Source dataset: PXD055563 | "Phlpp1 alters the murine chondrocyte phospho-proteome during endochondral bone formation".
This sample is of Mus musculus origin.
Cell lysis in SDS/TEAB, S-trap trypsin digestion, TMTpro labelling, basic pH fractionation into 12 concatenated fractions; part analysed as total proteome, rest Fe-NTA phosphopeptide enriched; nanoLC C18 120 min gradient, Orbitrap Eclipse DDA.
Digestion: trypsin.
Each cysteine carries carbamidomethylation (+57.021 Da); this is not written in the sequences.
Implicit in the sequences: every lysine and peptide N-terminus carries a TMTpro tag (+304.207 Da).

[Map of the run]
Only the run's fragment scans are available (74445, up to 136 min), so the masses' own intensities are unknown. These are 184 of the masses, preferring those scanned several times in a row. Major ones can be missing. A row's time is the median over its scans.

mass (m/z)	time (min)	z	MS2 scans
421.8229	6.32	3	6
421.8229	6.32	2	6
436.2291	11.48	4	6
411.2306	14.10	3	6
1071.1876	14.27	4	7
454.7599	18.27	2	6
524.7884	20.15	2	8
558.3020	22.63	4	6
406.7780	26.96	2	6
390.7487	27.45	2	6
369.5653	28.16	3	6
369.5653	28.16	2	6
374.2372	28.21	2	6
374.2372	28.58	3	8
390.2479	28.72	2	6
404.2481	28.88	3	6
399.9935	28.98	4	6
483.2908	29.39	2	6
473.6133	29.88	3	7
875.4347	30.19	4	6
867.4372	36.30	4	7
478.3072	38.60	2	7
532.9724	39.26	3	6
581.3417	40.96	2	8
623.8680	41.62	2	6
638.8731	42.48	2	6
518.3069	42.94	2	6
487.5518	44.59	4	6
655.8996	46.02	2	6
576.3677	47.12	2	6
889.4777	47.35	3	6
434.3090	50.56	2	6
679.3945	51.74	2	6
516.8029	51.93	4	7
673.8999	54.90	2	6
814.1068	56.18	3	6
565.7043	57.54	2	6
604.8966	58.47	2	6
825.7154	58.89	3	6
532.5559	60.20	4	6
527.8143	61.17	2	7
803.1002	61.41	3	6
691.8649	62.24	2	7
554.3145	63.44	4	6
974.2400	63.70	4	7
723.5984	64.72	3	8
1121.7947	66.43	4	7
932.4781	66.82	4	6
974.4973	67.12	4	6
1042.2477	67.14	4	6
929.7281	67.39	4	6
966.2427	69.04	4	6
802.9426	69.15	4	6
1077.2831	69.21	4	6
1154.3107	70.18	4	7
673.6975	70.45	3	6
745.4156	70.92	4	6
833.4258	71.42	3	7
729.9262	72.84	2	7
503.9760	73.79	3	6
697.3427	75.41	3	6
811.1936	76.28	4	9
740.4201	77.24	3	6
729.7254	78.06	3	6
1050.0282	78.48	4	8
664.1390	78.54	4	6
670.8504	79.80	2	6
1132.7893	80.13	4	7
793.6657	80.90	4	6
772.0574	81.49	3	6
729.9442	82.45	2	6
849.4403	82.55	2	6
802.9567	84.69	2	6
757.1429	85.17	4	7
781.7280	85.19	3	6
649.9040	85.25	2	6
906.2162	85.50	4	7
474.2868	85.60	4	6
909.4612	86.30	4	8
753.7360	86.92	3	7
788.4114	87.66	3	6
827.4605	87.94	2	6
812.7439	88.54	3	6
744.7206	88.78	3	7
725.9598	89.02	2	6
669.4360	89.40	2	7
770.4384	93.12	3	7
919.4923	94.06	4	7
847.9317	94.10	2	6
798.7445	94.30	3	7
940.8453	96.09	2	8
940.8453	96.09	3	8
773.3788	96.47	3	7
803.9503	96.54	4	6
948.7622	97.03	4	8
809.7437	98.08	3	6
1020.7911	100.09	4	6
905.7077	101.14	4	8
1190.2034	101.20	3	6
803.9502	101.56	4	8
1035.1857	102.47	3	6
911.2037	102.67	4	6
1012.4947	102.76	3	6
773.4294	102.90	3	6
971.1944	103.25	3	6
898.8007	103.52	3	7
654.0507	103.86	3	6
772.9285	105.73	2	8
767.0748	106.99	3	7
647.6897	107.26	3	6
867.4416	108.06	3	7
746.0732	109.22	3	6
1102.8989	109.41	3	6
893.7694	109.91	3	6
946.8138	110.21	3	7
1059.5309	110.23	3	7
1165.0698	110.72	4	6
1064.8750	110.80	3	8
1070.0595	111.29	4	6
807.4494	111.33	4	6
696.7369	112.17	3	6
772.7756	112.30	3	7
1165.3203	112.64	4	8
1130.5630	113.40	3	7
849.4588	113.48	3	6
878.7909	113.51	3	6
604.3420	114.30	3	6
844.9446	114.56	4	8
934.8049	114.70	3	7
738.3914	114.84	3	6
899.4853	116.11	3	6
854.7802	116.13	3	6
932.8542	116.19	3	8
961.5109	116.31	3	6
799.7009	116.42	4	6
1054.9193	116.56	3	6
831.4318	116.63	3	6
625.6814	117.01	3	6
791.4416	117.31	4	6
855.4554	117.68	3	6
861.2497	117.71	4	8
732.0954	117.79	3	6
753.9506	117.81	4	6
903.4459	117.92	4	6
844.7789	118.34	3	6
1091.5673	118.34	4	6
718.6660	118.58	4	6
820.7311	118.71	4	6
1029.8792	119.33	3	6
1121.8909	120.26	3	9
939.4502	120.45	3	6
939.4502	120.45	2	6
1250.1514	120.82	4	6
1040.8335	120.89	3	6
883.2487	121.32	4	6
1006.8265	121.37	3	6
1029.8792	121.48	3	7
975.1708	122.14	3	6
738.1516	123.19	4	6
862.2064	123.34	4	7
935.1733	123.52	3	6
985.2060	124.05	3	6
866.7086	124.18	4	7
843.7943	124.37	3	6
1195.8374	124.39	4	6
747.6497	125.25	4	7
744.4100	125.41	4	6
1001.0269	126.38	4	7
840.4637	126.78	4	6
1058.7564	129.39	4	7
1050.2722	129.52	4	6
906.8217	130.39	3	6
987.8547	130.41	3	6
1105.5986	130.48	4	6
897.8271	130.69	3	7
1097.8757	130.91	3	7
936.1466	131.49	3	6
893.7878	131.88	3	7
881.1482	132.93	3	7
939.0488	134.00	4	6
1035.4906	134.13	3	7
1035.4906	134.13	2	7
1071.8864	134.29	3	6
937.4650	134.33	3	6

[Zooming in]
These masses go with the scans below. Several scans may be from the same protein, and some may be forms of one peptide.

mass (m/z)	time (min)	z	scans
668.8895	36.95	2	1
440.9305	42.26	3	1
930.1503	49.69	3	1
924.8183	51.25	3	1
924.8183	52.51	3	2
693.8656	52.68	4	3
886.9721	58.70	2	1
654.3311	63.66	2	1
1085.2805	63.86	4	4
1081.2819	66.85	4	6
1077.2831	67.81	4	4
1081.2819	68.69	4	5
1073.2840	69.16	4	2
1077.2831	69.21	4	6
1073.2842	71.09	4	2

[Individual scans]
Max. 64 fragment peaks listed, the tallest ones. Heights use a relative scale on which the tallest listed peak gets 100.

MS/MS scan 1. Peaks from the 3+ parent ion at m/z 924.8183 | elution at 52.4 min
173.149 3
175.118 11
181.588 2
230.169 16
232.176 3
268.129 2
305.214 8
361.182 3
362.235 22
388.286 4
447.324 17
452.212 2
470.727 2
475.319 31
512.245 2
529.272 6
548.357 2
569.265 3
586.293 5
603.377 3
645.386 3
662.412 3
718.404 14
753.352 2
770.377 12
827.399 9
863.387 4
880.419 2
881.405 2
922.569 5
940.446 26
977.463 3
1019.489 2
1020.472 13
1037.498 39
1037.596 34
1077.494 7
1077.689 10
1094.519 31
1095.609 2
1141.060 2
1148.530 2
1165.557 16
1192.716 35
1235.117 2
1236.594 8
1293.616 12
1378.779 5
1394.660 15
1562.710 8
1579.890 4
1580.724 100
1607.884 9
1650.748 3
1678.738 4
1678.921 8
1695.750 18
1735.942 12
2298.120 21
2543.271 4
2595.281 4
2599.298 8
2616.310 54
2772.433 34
Potential peptides:
  GLP[+15.9949]GKDGETGAAGPP[+15.9949]GPSGPAGER, medium, 75%
Source protein: Collagen alpha-1(II) chain (Col2a1, P28481), if the peptide is right
Peak assignments: 175.118 y1, 268.129 int GPP[+15.9949], 305.214 whole tag, 361.182 y3, 362.235 b1, 447.324 a2, 452.212 int PP[+15.9949]GPS, 470.727 y10 2+, 475.319 b2, 512.245 y5-NH3, 529.272 y5, 569.265 y6-NH3, 586.293 y6, 603.377 int P[+15.9949]GK, 645.386 b4, 718.404 int P[+15.9949]GKD, 753.352 y8-NH3, 770.377 y8, 827.399 y9, 940.446 y10, 1019.489 y11-H2O, 1020.472 y11-NH3, 1037.498 y11, 1077.494 y12-NH3, 1077.689 b5, 1094.519 y12, 1141.060 y22-NH3 2+, 1148.530 y13-NH3, 1165.557 y13, 1192.716 b6, 1236.594 y14, 1293.616 y15, 1378.779 b8, 1394.660 y16, 1562.710 y18-H2O, 1579.890 a11, 1580.724 y18, 1607.884 b11, 1678.738 y19-NH3, 1678.921 b12, 1695.750 y19, 1735.942 b13, 2298.120 y22, 2772.433 precursor

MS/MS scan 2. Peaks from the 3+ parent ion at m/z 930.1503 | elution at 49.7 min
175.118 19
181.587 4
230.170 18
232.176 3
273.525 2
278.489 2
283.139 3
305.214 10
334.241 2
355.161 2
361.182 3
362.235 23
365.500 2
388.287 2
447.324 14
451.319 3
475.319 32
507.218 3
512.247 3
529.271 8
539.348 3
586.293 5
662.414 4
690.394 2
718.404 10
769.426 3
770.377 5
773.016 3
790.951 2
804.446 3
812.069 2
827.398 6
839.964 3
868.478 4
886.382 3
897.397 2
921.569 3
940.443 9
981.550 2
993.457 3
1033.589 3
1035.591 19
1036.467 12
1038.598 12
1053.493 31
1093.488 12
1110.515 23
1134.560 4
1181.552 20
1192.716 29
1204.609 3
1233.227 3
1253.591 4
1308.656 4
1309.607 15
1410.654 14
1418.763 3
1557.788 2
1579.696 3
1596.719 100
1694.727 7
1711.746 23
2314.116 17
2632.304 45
Potential peptides:
  GLP[+15.9949]GKDGETGAAGP[+15.9949]P[+15.9949]GPSGPAGER, medium, 75%
Source protein: Collagen alpha-1(II) chain (Col2a1, P28481), if the peptide is right
Peak assignments: 175.118 y1, 283.139 int GPAG, 305.214 whole tag, 334.241 a1, 355.161 int AGP[+15.9949]P[+15.9949], 361.182 y3, 362.235 b1, 447.324 a2, 475.319 b2, 512.247 y5-NH3, 529.271 y5, 539.348 b5 2+, 586.293 y6, 718.404 int P[+15.9949]GKD, 770.377 y8, 804.446 b11 2+, 827.398 y9, 839.964 b12 2+, 868.478 b13 2+, 940.443 y10, 1036.467 y11-NH3, 1053.493 y11, 1093.488 y12-NH3, 1110.515 y12, 1181.552 y13, 1192.716 b6, 1309.607 y15, 1410.654 y16, 1579.696 y18-NH3, 1596.719 y18, 1694.727 y19-NH3, 1711.746 y19, 2314.116 y22

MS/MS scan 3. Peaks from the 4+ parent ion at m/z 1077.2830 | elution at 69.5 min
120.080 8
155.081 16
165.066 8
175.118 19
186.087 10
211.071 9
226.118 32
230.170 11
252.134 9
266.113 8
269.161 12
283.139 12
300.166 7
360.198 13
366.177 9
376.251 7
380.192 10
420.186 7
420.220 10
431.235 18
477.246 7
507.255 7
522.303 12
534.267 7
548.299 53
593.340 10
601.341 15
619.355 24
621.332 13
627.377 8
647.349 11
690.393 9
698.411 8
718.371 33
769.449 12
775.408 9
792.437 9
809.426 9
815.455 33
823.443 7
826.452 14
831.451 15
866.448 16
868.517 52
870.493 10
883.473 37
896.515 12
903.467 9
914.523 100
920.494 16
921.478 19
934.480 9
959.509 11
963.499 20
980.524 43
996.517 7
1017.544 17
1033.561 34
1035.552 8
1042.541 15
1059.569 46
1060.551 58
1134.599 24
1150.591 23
Potential peptides:
  AGDP[+15.9949]GLQGPAGAP[+15.9949]GEKGEP[+15.9949]GDDGP[+15.9949]SGLDGPPGPQGLAGQR, very low, 20%
  AGDP[+15.9949]GLQGPAGAP[+15.9949]GEKGEP[+15.9949]GDDGPSGLDGP[+15.9949]PGPQGLAGQR, very low, 5%
  AGDP[+15.9949]GLQGP[+15.9949]AGAP[+15.9949]GEKGEP[+15.9949]GDDGPSGLDGPPGPQGLAGQR, very low, 5%
These differ only in where the modification sits.
Source protein: Collagen alpha-1(II) chain (Col2a1, P28481), if the peptide is right
Peak assignments for the first candidate: 175.118 y1, 226.118 int GPA, 252.134 int GPP, 283.139 int QGP, 360.198 y3, 376.251 b1, 380.192 int PGPQ, 431.235 y4, 477.246 int PPGPQ, 534.267 int PPGPQG, 548.299 b3, 601.341 y6, 718.371 b5, 809.426 y8-NH3, 826.452 y8, 831.451 b6, 866.448 y9-NH3, 883.473 y9, 959.509 b7, 963.499 y10-NH3, 980.524 y10, 1042.541 b17-NH3 2+, 1060.551 y11-NH3, 1134.599 y12

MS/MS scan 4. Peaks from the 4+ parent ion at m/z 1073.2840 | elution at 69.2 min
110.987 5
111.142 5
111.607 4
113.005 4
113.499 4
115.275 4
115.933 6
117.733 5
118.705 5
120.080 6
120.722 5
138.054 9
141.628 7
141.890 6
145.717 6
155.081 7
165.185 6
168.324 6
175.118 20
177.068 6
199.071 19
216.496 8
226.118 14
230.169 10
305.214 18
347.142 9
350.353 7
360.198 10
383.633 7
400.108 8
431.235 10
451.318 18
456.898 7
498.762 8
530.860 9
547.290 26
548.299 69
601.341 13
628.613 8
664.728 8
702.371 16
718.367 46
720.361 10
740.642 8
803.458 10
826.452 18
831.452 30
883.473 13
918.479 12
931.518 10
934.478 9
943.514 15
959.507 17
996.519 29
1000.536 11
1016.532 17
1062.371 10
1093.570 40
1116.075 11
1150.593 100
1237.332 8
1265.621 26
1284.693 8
Potential peptides:
  AGDP[+15.9949]GLQGPAGAP[+15.9949]GEKGEPGDDGPSGLDGPP[+15.9949]GPQGLAGQR, very low, 20%
  AGDP[+15.9949]GLQGPAGAPGEKGEP[+15.9949]GDDGPSGLDGPP[+15.9949]GPQGLAGQR, very low, 20%
These differ only in where the modification sits.
Source protein: Collagen alpha-1(II) chain (Col2a1, P28481), if the peptide is right
Peak assignments for the first candidate: 155.081 int GP, 175.118 y1, 226.118 int PQ, 305.214 whole tag, 360.198 y3, 431.235 y4, 498.762 y10 2+, 547.290 y11 2+, 548.299 b3, 601.341 y6, 718.367 b5, 803.458 a6, 826.452 y8, 831.452 b6, 883.473 y9, 918.479 int P[+15.9949]GEKGE, 931.518 a7, 959.507 b7, 996.519 y10, 1016.532 b8, 1093.570 y11, 1150.593 y12, 1265.621 y13

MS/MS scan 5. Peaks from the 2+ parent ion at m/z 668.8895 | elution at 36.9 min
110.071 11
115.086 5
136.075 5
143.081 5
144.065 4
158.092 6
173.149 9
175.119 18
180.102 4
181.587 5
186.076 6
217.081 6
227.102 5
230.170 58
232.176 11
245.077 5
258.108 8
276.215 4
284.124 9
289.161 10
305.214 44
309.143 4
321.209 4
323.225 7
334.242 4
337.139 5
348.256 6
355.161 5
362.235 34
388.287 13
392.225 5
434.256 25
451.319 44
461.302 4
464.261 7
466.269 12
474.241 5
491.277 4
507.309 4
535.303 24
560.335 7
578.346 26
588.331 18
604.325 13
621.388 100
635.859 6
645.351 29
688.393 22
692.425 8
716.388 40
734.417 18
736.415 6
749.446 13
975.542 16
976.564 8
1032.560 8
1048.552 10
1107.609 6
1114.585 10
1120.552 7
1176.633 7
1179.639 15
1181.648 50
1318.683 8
Potential peptides:
  GPEGAP[+15.9949]GK, medium, 70%
Source protein: Collagen alpha-1(II) chain (Col2a1, P28481), if the peptide is right
Peak assignments: 258.108 int EGA, 284.124 int PEG, 305.214 whole tag, 334.242 a1, 355.161 int PEGA, 362.235 b1, 451.319 y1, 560.335 a3, 588.331 b3, 621.388 y3, 645.351 b4, 688.393 a5, 692.425 y4, 716.388 b5, 749.446 y5, 975.542 y7

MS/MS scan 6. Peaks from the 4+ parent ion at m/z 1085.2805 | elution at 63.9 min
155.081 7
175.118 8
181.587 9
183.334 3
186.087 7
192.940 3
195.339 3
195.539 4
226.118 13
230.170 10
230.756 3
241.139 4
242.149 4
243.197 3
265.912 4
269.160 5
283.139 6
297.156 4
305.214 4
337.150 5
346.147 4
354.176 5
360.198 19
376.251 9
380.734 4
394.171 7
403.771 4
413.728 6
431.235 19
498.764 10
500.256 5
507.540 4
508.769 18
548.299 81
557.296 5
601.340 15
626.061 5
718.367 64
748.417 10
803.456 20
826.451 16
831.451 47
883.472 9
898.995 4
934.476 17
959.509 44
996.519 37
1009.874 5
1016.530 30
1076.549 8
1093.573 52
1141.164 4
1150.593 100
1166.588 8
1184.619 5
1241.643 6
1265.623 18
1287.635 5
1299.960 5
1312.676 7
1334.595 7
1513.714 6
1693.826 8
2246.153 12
Potential peptides:
  AGDP[+15.9949]GLQGPAGAP[+15.9949]GEKGEP[+15.9949]GDDGP[+15.9949]SGLDGP[+15.9949]P[+15.9949]GPQGLAGQR, very low, 20%
  AGDP[+15.9949]GLQGP[+15.9949]AGAP[+15.9949]GEKGEP[+15.9949]GDDGP[+15.9949]SGLDGPP[+15.9949]GPQGLAGQR, very low, 20%
These differ only in where the modification sits.
Source protein: Collagen alpha-1(II) chain (Col2a1, P28481), if the peptide is right
Peak assignments for the first candidate: 155.081 int GP, 175.118 y1, 186.087 int QG, 226.118 int PQ, 242.149 int LQ, 283.139 int QGP, 297.156 int PAGA, 305.214 whole tag, 354.176 int QGPA, 360.198 y3, 376.251 b1, 413.728 y8 2+, 431.235 y4, 498.764 y10 2+, 548.299 b3, 601.340 y6, 718.367 b5, 748.417 int EKGE, 803.456 a6, 826.451 y8, 831.451 b6, 883.472 y9, 959.509 b7, 996.519 y10, 1016.530 b8, 1166.588 y12, 1184.619 b10, 1241.643 b11, 1312.676 b12, 1513.714 y28 2+

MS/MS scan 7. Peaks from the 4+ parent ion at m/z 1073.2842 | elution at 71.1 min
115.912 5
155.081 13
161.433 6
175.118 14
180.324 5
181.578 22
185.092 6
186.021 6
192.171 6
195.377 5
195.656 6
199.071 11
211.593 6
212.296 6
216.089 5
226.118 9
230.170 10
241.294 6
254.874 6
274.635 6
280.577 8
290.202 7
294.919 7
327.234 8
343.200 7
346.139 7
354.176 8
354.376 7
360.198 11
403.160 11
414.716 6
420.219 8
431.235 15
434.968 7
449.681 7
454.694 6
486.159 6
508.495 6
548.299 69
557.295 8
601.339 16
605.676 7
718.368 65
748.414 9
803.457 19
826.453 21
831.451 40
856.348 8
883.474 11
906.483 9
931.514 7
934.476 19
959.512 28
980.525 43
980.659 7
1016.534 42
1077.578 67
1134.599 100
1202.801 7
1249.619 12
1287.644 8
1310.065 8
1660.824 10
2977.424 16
Potential peptides:
  AGDP[+15.9949]GLQGPAGAP[+15.9949]GEKGEP[+15.9949]GDDGPSGLDGPPGPQGLAGQR, very low, 35%
Source protein: Collagen alpha-1(II) chain (Col2a1, P28481), if the peptide is right
Peak assignments: 155.081 int GP, 175.118 y1, 185.092 int AP[+15.9949], 226.118 int PQ, 354.176 int QGPA, 360.198 y3, 431.235 y4, 548.299 b3, 601.339 y6, 718.368 b5, 748.414 int EKGE, 803.457 a6, 826.453 y8, 831.451 b6, 883.474 y9, 931.514 a7, 959.512 b7, 980.525 y10, 1016.534 b8, 1077.578 y11, 1134.599 y12, 1249.619 y13, 1660.824 y18

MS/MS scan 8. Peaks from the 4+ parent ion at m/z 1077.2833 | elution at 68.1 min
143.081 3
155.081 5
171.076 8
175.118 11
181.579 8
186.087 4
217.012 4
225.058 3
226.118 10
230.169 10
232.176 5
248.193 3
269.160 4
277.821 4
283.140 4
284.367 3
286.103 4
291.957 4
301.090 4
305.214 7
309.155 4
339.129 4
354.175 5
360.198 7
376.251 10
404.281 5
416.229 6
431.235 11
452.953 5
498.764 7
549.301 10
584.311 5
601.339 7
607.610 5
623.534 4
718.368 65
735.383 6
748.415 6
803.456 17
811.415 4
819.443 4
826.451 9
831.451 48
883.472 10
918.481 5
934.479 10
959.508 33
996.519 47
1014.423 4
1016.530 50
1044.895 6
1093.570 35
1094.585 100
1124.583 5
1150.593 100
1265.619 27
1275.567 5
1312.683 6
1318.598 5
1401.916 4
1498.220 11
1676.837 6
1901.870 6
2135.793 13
Potential peptides:
  AGDP[+15.9949]GLQGPAGAP[+15.9949]GEKGEP[+15.9949]GDDGPSGLDGPP[+15.9949]GPQGLAGQR, very low, 35%
Source protein: Collagen alpha-1(II) chain (Col2a1, P28481), if the peptide is right
Peak assignments: 143.081 int P[+15.9949]G-CO, 155.081 int GP, 171.076 int P[+15.9949]G, 175.118 y1, 186.087 int QG, 226.118 int PQ, 283.140 int QGP, 286.103 int GDP[+15.9949], 305.214 whole tag, 354.175 int QGPA, 360.198 y3, 376.251 b1, 431.235 y4, 498.764 y10 2+, 584.311 y6-NH3, 601.339 y6, 718.368 b5, 748.415 int EKGE, 803.456 a6, 826.451 y8, 831.451 b6, 883.472 y9, 918.481 int P[+15.9949]GEKGE, 959.508 b7, 996.519 y10, 1016.530 b8, 1093.570 y11, 1150.593 y12, 1265.619 y13, 1312.683 b12, 1676.837 y18

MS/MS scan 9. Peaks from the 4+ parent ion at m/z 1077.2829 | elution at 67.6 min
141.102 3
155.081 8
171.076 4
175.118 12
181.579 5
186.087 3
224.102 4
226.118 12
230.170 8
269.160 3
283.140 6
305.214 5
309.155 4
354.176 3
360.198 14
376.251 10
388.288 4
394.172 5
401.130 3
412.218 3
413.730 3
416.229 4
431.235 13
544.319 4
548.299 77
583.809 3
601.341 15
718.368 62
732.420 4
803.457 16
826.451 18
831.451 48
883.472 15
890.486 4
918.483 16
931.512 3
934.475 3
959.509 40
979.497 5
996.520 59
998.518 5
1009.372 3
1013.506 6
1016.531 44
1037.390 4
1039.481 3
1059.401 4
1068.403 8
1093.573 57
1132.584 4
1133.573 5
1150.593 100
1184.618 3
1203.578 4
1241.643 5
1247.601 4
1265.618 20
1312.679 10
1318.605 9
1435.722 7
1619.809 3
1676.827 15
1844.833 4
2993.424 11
Potential peptides:
  AGDP[+15.9949]GLQGPAGAP[+15.9949]GEKGEP[+15.9949]GDDGPSGLDGPP[+15.9949]GPQGLAGQR, medium, 75%
Source protein: Collagen alpha-1(II) chain (Col2a1, P28481), if the peptide is right
Peak assignments: 155.081 int GP, 171.076 int P[+15.9949]G, 175.118 y1, 186.087 int QG, 226.118 int PQ, 283.140 int QGP, 305.214 whole tag, 354.176 int QGPA, 360.198 y3, 376.251 b1, 401.130 int P[+15.9949]GDD, 412.218 int P[+15.9949]GLQ, 413.730 y8 2+, 431.235 y4, 544.319 y5, 548.299 b3, 601.341 y6, 718.368 b5, 732.420 int P[+15.9949]GEK, 803.457 a6, 826.451 y8, 831.451 b6, 883.472 y9, 918.483 int P[+15.9949]GEKGE, 931.512 a7, 959.509 b7, 979.497 y10-NH3, 996.520 y10, 998.518 b8-H2O, 1016.531 b8, 1093.573 y11, 1133.573 y12-NH3, 1150.593 y12, 1184.618 b10, 1241.643 b11, 1247.601 y13-H2O, 1265.618 y13, 1312.679 b12, 1435.722 y15, 1619.809 y17, 1676.827 y18

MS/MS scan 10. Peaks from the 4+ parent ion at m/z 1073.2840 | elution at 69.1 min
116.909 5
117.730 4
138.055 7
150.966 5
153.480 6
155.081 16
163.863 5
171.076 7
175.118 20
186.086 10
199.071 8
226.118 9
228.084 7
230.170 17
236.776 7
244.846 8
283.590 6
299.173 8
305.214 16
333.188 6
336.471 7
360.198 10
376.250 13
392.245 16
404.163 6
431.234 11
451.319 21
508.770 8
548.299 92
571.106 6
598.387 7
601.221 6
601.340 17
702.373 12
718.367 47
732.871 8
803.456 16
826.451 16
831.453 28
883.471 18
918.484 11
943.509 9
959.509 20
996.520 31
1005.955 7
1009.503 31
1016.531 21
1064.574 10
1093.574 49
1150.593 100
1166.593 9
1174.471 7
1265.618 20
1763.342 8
Potential peptides:
  AGDP[+15.9949]GLQGPAGAP[+15.9949]GEKGEPGDDGPSGLDGPP[+15.9949]GPQGLAGQR, very low, 20%
  AGDP[+15.9949]GLQGPAGAPGEKGEP[+15.9949]GDDGPSGLDGPP[+15.9949]GPQGLAGQR, very low, 20%
These differ only in where the modification sits.
Source protein: Collagen alpha-1(II) chain (Col2a1, P28481), if the peptide is right
Peak assignments for the first candidate: 155.081 int GP, 171.076 int P[+15.9949]G, 175.118 y1, 186.086 int QG, 226.118 int PQ, 299.173 int GLQ, 305.214 whole tag, 360.198 y3, 376.250 b1, 431.234 y4, 548.299 b3, 601.340 y6, 718.367 b5, 803.456 a6, 826.451 y8, 831.453 b6, 883.471 y9, 918.484 int P[+15.9949]GEKGE, 959.509 b7, 996.520 y10, 1016.531 b8, 1093.574 y11, 1150.593 y12, 1265.618 y13

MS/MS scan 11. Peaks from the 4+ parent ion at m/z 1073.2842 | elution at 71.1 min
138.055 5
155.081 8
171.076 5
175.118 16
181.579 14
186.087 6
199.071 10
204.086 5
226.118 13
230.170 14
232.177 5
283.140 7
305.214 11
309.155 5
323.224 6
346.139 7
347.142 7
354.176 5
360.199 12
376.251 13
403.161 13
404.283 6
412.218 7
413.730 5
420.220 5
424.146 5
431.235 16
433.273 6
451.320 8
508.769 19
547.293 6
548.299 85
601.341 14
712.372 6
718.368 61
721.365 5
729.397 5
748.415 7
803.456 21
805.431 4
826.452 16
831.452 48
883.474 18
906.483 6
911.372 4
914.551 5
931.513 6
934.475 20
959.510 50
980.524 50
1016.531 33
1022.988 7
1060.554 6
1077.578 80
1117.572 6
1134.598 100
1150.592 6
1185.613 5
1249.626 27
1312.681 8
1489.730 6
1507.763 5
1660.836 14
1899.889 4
Potential peptides:
  AGDP[+15.9949]GLQGPAGAP[+15.9949]GEKGEP[+15.9949]GDDGPSGLDGPPGPQGLAGQR, medium, 65%
Source protein: Collagen alpha-1(II) chain (Col2a1, P28481), if the peptide is right
Peak assignments: 155.081 int GP, 171.076 int P[+15.9949]G, 175.118 y1, 186.087 int QG, 226.118 int PQ, 283.140 int QGP, 305.214 whole tag, 309.155 int GPPG, 354.176 int QGPA, 360.199 y3, 376.251 b1, 412.218 int P[+15.9949]GLQ, 413.730 y8 2+, 431.235 y4, 433.273 b2, 548.299 b3, 601.341 y6, 712.372 y7-NH3, 718.368 b5, 729.397 y7, 748.415 int EKGE, 803.456 a6, 826.452 y8, 831.452 b6, 883.474 y9, 931.513 a7, 959.510 b7, 980.524 y10, 1016.531 b8, 1060.554 y11-NH3, 1077.578 y11, 1117.572 y12-NH3, 1134.598 y12, 1249.626 y13, 1312.681 b12, 1489.730 y28 2+, 1660.836 y18

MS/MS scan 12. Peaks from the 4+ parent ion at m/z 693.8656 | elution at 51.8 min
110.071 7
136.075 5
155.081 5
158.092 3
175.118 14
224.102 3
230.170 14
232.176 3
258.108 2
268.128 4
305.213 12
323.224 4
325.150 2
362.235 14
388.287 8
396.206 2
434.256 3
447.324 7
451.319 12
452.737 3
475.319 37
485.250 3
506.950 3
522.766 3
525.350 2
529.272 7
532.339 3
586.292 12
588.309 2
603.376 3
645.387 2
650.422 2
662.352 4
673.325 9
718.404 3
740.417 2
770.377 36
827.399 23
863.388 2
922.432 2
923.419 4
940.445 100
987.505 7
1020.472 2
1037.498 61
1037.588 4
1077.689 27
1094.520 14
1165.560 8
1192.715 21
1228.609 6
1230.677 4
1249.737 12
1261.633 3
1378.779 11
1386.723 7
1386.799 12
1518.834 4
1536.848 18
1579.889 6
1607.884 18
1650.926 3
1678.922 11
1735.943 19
Potential peptides:
  GLP[+15.9949]GKDGETGAAGPP[+15.9949]GPSGPAGER, medium, 75%
Source protein: Collagen alpha-1(II) chain (Col2a1, P28481), if the peptide is right
Peak assignments: 155.081 int GP, 158.092 y1-NH3, 175.118 y1, 258.108 int AGE, 268.128 int GPP[+15.9949], 305.213 whole tag, 325.150 int GPP[+15.9949]G, 362.235 b1, 447.324 a2, 475.319 b2, 529.272 y5, 586.292 y6, 603.376 int P[+15.9949]GK, 645.387 b4, 673.325 y7, 718.404 int P[+15.9949]GKD, 740.417 b9 2+, 770.377 y8, 827.399 y9, 922.432 y10-H2O, 923.419 y10-NH3, 940.445 y10, 1020.472 y11-NH3, 1037.498 y11, 1077.689 b5, 1094.520 y12, 1165.560 y13, 1192.715 b6, 1249.737 b7, 1378.779 b8, 1386.723 precursor 2+, 1518.834 b10-H2O, 1536.848 b10, 1579.889 a11, 1607.884 b11, 1650.926 a12, 1678.922 b12, 1735.943 b13

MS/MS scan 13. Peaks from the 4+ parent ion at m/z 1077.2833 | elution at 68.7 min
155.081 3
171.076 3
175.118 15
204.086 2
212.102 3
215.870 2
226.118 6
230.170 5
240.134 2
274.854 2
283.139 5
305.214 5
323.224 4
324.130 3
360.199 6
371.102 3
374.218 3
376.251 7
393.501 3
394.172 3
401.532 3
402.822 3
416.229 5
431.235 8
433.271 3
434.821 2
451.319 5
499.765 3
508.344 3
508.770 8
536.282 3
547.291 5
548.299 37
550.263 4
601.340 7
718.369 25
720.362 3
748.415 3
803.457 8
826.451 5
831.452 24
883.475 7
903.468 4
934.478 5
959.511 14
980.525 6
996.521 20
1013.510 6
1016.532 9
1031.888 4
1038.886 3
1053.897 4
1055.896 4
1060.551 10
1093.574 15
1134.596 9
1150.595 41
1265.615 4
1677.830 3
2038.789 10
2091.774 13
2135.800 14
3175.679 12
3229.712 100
Potential peptides:
  AGDP[+15.9949]GLQGPAGAP[+15.9949]GEKGEP[+15.9949]GDDGPSGLDGPP[+15.9949]GPQGLAGQR, very low, 30%
Source protein: Collagen alpha-1(II) chain (Col2a1, P28481), if the peptide is right
Peak assignments: 155.081 int GP, 171.076 int P[+15.9949]G, 175.118 y1, 226.118 int PQ, 283.139 int QGP, 305.214 whole tag, 360.199 y3, 376.251 b1, 431.235 y4, 433.271 b2, 547.291 y11 2+, 548.299 b3, 550.263 int PP[+15.9949]GPQG, 601.340 y6, 718.369 b5, 748.415 int EKGE, 803.457 a6, 826.451 y8, 831.452 b6, 883.475 y9, 959.511 b7, 996.521 y10, 1016.532 b8, 1093.574 y11, 1150.595 y12, 1265.615 y13

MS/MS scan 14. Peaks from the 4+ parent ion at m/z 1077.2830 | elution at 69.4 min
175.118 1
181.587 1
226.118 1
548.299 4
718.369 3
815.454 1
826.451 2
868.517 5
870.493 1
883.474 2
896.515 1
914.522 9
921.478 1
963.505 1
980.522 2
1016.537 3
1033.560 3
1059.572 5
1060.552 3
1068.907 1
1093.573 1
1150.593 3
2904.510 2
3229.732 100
Potential peptides:
  AGDP[+15.9949]GLQGPAGAP[+15.9949]GEKGEP[+15.9949]GDDGPSGLDGP[+15.9949]PGPQGLAGQR, very low, 25%
  AGDP[+15.9949]GLQGPAGAP[+15.9949]GEKGEP[+15.9949]GDDGPSGLDGPP[+15.9949]GPQGLAGQR, very low, 5%
These differ only in where the modification sits.
Source protein: Collagen alpha-1(II) chain (Col2a1, P28481), if the peptide is right
Peak assignments for the first candidate: 175.118 y1, 548.299 b3, 718.369 b5, 826.451 y8, 883.474 y9, 963.505 y10-NH3, 980.522 y10, 1016.537 b8, 1093.573 y11, 1150.593 y12

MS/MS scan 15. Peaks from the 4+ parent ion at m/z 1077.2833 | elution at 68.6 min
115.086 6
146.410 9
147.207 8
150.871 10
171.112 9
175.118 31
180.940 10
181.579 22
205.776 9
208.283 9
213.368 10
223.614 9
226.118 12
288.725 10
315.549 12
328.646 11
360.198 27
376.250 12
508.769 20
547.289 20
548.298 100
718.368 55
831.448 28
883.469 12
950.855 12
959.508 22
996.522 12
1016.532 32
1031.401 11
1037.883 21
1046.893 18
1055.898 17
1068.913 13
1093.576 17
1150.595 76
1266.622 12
Potential peptides:
  AGDP[+15.9949]GLQGPAGAP[+15.9949]GEKGEP[+15.9949]GDDGPSGLDGPP[+15.9949]GPQGLAGQR, very low, 30%
Source protein: Collagen alpha-1(II) chain (Col2a1, P28481), if the peptide is right
Peak assignments: 171.112 int GL, 175.118 y1, 226.118 int PQ, 360.198 y3, 376.250 b1, 547.289 y11 2+, 548.298 b3, 718.368 b5, 831.448 b6, 883.469 y9, 959.508 b7, 996.522 y10, 1016.532 b8, 1093.576 y11, 1150.595 y12

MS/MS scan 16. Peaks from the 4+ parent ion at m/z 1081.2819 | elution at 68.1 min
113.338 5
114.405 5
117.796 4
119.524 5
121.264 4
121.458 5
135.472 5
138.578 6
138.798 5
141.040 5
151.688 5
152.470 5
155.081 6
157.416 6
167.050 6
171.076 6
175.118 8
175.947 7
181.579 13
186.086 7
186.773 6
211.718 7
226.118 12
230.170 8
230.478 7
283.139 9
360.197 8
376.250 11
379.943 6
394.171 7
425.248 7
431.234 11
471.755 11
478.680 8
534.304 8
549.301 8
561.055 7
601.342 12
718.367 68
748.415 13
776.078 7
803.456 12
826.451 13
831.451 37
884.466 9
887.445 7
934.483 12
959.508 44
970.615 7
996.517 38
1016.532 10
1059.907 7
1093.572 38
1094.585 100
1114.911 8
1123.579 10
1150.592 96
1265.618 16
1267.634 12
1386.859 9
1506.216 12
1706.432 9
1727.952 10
Potential peptides:
  AGDP[+15.9949]GLQGP[+15.9949]AGAP[+15.9949]GEKGEP[+15.9949]GDDGPSGLDGPP[+15.9949]GPQGLAGQR, very low, 30%
  AGDP[+15.9949]GLQGPAGAP[+15.9949]GEKGEP[+15.9949]GDDGP[+15.9949]SGLDGPP[+15.9949]GPQGLAGQR, very low, 5%
These differ only in where the modification sits.
Source protein: Collagen alpha-1(II) chain (Col2a1, P28481), if the peptide is right
Peak assignments for the first candidate: 155.081 int GP, 171.076 int P[+15.9949]G, 175.118 y1, 186.086 int QG, 226.118 int PQ, 283.139 int GPQ, 360.197 y3, 376.250 b1, 431.234 y4, 601.342 y6, 718.367 b5, 748.415 int EKGE, 803.456 a6, 826.451 y8, 831.451 b6, 959.508 b7, 996.517 y10, 1016.532 b8, 1093.572 y11, 1123.579 b18 2+, 1150.592 y12, 1265.618 y13

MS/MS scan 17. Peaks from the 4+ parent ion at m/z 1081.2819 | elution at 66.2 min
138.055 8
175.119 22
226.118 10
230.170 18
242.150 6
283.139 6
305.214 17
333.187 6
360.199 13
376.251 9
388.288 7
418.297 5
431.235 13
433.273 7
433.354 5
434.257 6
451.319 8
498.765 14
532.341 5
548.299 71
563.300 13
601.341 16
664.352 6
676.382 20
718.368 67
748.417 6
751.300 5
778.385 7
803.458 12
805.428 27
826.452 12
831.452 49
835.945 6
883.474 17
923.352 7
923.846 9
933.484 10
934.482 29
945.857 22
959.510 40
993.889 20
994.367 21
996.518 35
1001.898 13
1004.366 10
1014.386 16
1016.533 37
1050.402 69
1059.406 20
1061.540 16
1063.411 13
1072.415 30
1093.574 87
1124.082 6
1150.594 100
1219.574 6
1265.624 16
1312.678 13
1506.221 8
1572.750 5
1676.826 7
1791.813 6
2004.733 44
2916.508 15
Potential peptides:
  AGDP[+15.9949]GLQGPAGAP[+15.9949]GEKGEP[+15.9949]GDDGP[+15.9949]SGLDGPP[+15.9949]GPQGLAGQR, very low, 35%
Source protein: Collagen alpha-1(II) chain (Col2a1, P28481), if the peptide is right
Peak assignments: 175.119 y1, 226.118 int PQ, 242.150 int LQ, 283.139 int QGP, 305.214 whole tag, 360.199 y3, 376.251 b1, 431.235 y4, 433.273 b2, 498.765 y10 2+, 548.299 b3, 601.341 y6, 718.368 b5, 748.417 int EKGE, 803.458 a6, 826.452 y8, 831.452 b6, 883.474 y9, 959.510 b7, 996.518 y10, 1016.533 b8, 1093.574 y11, 1150.594 y12, 1265.624 y13, 1312.678 b12

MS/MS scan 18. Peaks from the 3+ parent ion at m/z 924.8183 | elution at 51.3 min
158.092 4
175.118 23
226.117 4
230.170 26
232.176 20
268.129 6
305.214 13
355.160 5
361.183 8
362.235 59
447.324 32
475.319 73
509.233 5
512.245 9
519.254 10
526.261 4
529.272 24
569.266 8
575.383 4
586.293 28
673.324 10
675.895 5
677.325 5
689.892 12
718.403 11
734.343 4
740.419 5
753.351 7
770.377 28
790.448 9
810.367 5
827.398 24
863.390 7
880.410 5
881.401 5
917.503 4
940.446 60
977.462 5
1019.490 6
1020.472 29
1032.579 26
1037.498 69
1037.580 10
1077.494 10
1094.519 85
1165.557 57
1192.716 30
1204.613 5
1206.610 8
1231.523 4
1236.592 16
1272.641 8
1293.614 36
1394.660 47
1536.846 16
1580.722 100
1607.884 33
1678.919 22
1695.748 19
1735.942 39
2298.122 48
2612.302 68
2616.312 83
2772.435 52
Potential peptides:
  GLP[+15.9949]GKDGETGAAGPP[+15.9949]GPSGPAGER, medium, 75%
Source protein: Collagen alpha-1(II) chain (Col2a1, P28481), if the peptide is right
Peak assignments: 158.092 y1-NH3, 175.118 y1, 226.117 int AGP, 268.129 int GPP[+15.9949], 305.214 whole tag, 355.160 int P[+15.9949]GPS, 361.183 y3, 362.235 b1, 447.324 a2, 475.319 b2, 509.233 int PP[+15.9949]GPSG, 512.245 y5-NH3, 519.254 y11 2+, 529.272 y5, 569.266 y6-NH3, 586.293 y6, 673.324 y7, 689.892 b8 2+, 718.403 int P[+15.9949]GKD, 740.419 b9 2+, 753.351 y8-NH3, 770.377 y8, 810.367 y9-NH3, 827.398 y9, 940.446 y10, 1019.490 y11-H2O, 1020.472 y11-NH3, 1037.498 y11, 1077.494 y12-NH3, 1094.519 y12, 1165.557 y13, 1192.716 b6, 1236.592 y14, 1293.614 y15, 1394.660 y16, 1536.846 b10, 1580.722 y18, 1607.884 b11, 1678.919 b12, 1695.748 y19, 1735.942 b13, 2298.122 y22, 2772.435 precursor

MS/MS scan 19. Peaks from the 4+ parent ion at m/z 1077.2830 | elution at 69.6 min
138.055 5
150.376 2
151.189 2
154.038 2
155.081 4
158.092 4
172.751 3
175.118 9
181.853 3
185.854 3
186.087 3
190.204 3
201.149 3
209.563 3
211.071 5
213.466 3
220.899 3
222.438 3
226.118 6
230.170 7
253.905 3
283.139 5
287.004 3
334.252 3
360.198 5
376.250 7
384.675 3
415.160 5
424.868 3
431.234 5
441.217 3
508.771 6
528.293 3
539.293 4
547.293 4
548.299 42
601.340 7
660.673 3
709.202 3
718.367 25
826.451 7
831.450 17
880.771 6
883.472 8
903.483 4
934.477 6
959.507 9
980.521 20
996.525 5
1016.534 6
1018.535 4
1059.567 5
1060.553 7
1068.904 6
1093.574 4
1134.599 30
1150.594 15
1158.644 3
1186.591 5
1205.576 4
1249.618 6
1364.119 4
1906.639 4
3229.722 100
Potential peptides:
  AGDP[+15.9949]GLQGPAGAP[+15.9949]GEKGEP[+15.9949]GDDGP[+15.9949]SGLDGPPGPQGLAGQR, very low, 15%
  AGDP[+15.9949]GLQGP[+15.9949]AGAP[+15.9949]GEKGEP[+15.9949]GDDGPSGLDGPPGPQGLAGQR, very low, 15%
  AGDP[+15.9949]GLQGPAGAP[+15.9949]GEKGEP[+15.9949]GDDGPSGLDGPP[+15.9949]GPQGLAGQR, very low, 5%
These differ only in where the modification sits.
Source protein: Collagen alpha-1(II) chain (Col2a1, P28481), if the peptide is right
Peak assignments for the first candidate: 155.081 int GP, 158.092 y1-NH3, 175.118 y1, 186.087 int QG, 226.118 int PQ, 283.139 int QGP, 360.198 y3, 376.250 b1, 431.234 y4, 539.293 y11 2+, 548.299 b3, 601.340 y6, 718.367 b5, 826.451 y8, 831.450 b6, 883.472 y9, 959.507 b7, 980.521 y10, 1016.534 b8, 1060.553 y11-NH3, 1134.599 y12, 1249.618 y13

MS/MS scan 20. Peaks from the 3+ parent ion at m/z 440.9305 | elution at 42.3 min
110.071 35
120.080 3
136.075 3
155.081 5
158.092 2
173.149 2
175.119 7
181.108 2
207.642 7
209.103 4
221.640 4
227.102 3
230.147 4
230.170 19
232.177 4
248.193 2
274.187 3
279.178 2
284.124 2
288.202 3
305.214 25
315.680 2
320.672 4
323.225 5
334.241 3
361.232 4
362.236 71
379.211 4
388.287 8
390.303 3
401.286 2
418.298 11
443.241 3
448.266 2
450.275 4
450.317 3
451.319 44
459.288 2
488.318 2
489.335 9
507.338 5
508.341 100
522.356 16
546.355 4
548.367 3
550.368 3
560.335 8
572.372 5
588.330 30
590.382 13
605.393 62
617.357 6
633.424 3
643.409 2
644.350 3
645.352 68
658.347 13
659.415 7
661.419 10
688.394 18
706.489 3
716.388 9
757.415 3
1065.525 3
Potential peptides:
  GPEGAPGK, high, 99%
Source protein: Collagen alpha-1(II) chain (Col2a1, P28481)
Peak assignments: 155.081 int PG, 227.102 int PE, 284.124 int PEG, 305.214 whole tag, 334.241 a1, 362.236 b1, 451.319 y1, 459.288 b2, 508.341 y2, 560.335 a3, 588.330 b3, 605.393 y3, 617.357 a4, 645.352 b4, 688.394 a5, 716.388 b5

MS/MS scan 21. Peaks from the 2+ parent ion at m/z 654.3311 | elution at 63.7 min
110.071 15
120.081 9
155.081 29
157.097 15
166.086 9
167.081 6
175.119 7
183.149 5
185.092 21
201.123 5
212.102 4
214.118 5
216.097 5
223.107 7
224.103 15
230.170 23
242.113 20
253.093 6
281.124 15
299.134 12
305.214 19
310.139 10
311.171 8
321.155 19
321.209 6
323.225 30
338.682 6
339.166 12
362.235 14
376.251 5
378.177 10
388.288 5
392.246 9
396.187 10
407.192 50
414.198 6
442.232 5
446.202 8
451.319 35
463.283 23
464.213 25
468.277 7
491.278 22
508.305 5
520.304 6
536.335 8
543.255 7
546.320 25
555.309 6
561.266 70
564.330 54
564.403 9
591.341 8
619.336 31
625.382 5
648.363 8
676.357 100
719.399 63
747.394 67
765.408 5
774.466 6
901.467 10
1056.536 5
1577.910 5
Potential peptides:
  GEQGAPGPSGF, high, 99%
Source protein: Collagen alpha-1(II) chain (Col2a1, P28481)
Peak assignments: 120.081 imm F, 155.081 int PG, 157.097 int PS-CO, 166.086 y1, 167.081 int PS-H2O, 185.092 int PS, 223.107 y2, 224.103 int GPS-H2O, 242.113 int GPS, 299.134 int GPSG, 305.214 whole tag, 310.139 y3, 339.166 int PGPS, 362.235 b1, 396.187 int PGPSG, 407.192 y4, 446.202 y5-H2O, 463.283 a2, 464.213 y5, 491.278 b2, 543.255 y6-H2O, 561.266 y6, 591.341 a3, 619.336 b3, 648.363 a4, 676.357 b4, 719.399 a5, 747.394 b5, 901.467 b7

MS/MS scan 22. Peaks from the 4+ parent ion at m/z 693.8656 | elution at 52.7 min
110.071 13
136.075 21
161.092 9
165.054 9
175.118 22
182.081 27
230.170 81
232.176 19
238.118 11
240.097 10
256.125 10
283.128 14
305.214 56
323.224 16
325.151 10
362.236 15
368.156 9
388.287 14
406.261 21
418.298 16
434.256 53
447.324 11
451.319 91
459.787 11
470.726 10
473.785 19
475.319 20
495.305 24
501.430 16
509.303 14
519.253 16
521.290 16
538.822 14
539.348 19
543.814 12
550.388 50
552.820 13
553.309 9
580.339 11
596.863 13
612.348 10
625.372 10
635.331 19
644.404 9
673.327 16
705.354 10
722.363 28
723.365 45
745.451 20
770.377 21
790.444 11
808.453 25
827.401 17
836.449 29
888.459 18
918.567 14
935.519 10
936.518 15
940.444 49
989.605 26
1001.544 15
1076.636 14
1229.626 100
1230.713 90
Potential peptides:
  GLP[+15.9949]GKDGETGAAGPP[+15.9949]GPSGPAGER, low, 40%
Source protein: Collagen alpha-1(II) chain (Col2a1, P28481), if the peptide is right
Peak assignments: 175.118 y1, 305.214 whole tag, 362.236 b1, 447.324 a2, 470.726 y10 2+, 475.319 b2, 519.253 y11 2+, 539.348 b5 2+, 596.863 b6 2+, 625.372 b7 2+, 673.327 y7, 770.377 y8, 827.401 y9, 940.444 y10

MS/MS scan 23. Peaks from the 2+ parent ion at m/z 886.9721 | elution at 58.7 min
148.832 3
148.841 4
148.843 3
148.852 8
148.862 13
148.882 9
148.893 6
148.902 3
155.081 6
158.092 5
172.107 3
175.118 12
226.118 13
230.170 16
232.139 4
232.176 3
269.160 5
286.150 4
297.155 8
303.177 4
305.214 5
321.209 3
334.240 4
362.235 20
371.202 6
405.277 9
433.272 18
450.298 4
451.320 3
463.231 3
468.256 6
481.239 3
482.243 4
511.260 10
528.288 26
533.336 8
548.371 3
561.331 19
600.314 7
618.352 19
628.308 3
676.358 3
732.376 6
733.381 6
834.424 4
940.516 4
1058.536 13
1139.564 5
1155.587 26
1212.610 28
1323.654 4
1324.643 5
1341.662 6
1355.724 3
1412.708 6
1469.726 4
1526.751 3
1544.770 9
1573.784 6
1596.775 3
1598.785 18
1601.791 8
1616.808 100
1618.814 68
Potential peptides:
  GAQGPPGATGFPGAAGR, high, 99%
Source protein: Collagen alpha-1(II) chain (Col2a1, P28481)
Peak assignments: 158.092 y1-NH3, 175.118 y1, 226.118 int PGA, 232.139 y2, 286.150 y3-NH3, 297.155 int PGAA, 303.177 y3, 305.214 whole tag, 334.240 a1, 362.235 b1, 405.277 a2, 433.272 b2, 481.239 int PPGATG, 511.260 y6-NH3, 528.288 y6, 533.336 a3, 561.331 b3, 618.352 b4, 732.376 y8, 940.516 b8, 1058.536 y12, 1155.587 y13, 1212.610 y14

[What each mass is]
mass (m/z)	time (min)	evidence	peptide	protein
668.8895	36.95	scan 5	GPEGAP[+15.9949]GK (uncertain)	Col2a1, if the peptide is right
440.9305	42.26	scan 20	GPEGAPGK	Col2a1
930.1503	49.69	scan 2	GLP[+15.9949]GKDGETGAAGP[+15.9949]P[+15.9949]GPSGPAGER (uncertain)	Col2a1, if the peptide is right
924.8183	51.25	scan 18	GLP[+15.9949]GKDGETGAAGPP[+15.9949]GPSGPAGER (uncertain)	Col2a1, if the peptide is right
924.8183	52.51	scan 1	GLP[+15.9949]GKDGETGAAGPP[+15.9949]GPSGPAGER (uncertain)	Col2a1, if the peptide is right
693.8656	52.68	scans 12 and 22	GLP[+15.9949]GKDGETGAAGPP[+15.9949]GPSGPAGER (uncertain)	Col2a1, if the peptide is right
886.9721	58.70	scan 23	GAQGPPGATGFPGAAGR	Col2a1
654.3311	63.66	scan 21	GEQGAPGPSGF	Col2a1
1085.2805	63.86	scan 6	AGDP[+15.9949]GLQGPAGAP[+15.9949]GEKGEP[+15.9949]GDDGP[+15.9949]SGLDGP[+15.9949]P[+15.9949]GPQGLAGQR (only a guess)	Col2a1, if the peptide is right
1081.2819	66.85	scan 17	AGDP[+15.9949]GLQGPAGAP[+15.9949]GEKGEP[+15.9949]GDDGP[+15.9949]SGLDGPP[+15.9949]GPQGLAGQR (only a guess)	Col2a1, if the peptide is right
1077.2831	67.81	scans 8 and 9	AGDP[+15.9949]GLQGPAGAP[+15.9949]GEKGEP[+15.9949]GDDGPSGLDGPP[+15.9949]GPQGLAGQR (uncertain)	Col2a1, if the peptide is right
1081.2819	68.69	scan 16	AGDP[+15.9949]GLQGP[+15.9949]AGAP[+15.9949]GEKGEP[+15.9949]GDDGPSGLDGPP[+15.9949]GPQGLAGQR (only a guess)	Col2a1, if the peptide is right
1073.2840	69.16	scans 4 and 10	AGDP[+15.9949]GLQGPAGAP[+15.9949]GEKGEPGDDGPSGLDGPP[+15.9949]GPQGLAGQR (only a guess)	Col2a1, if the peptide is right
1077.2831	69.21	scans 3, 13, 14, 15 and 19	AGDP[+15.9949]GLQGPAGAP[+15.9949]GEKGEP[+15.9949]GDDGPSGLDGPP[+15.9949]GPQGLAGQR (only a guess)	Col2a1, if the peptide is right
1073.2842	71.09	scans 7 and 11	AGDP[+15.9949]GLQGPAGAP[+15.9949]GEKGEP[+15.9949]GDDGPSGLDGPPGPQGLAGQR (uncertain)	Col2a1, if the peptide is right

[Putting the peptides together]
- Scans 20, 21 and 23: 3 peptides of Collagen alpha-1(II) chain (Col2a1, P28481). These scans cover residues 654-664, 774-781 and 888-904 of its 1487 residues. Scans 1, 2, 3, 4, 5, 6, 7, 8, 9, 10, 11, 12, 13, 14, 15, 16, 17, 18, 19 and 22 may belong here too.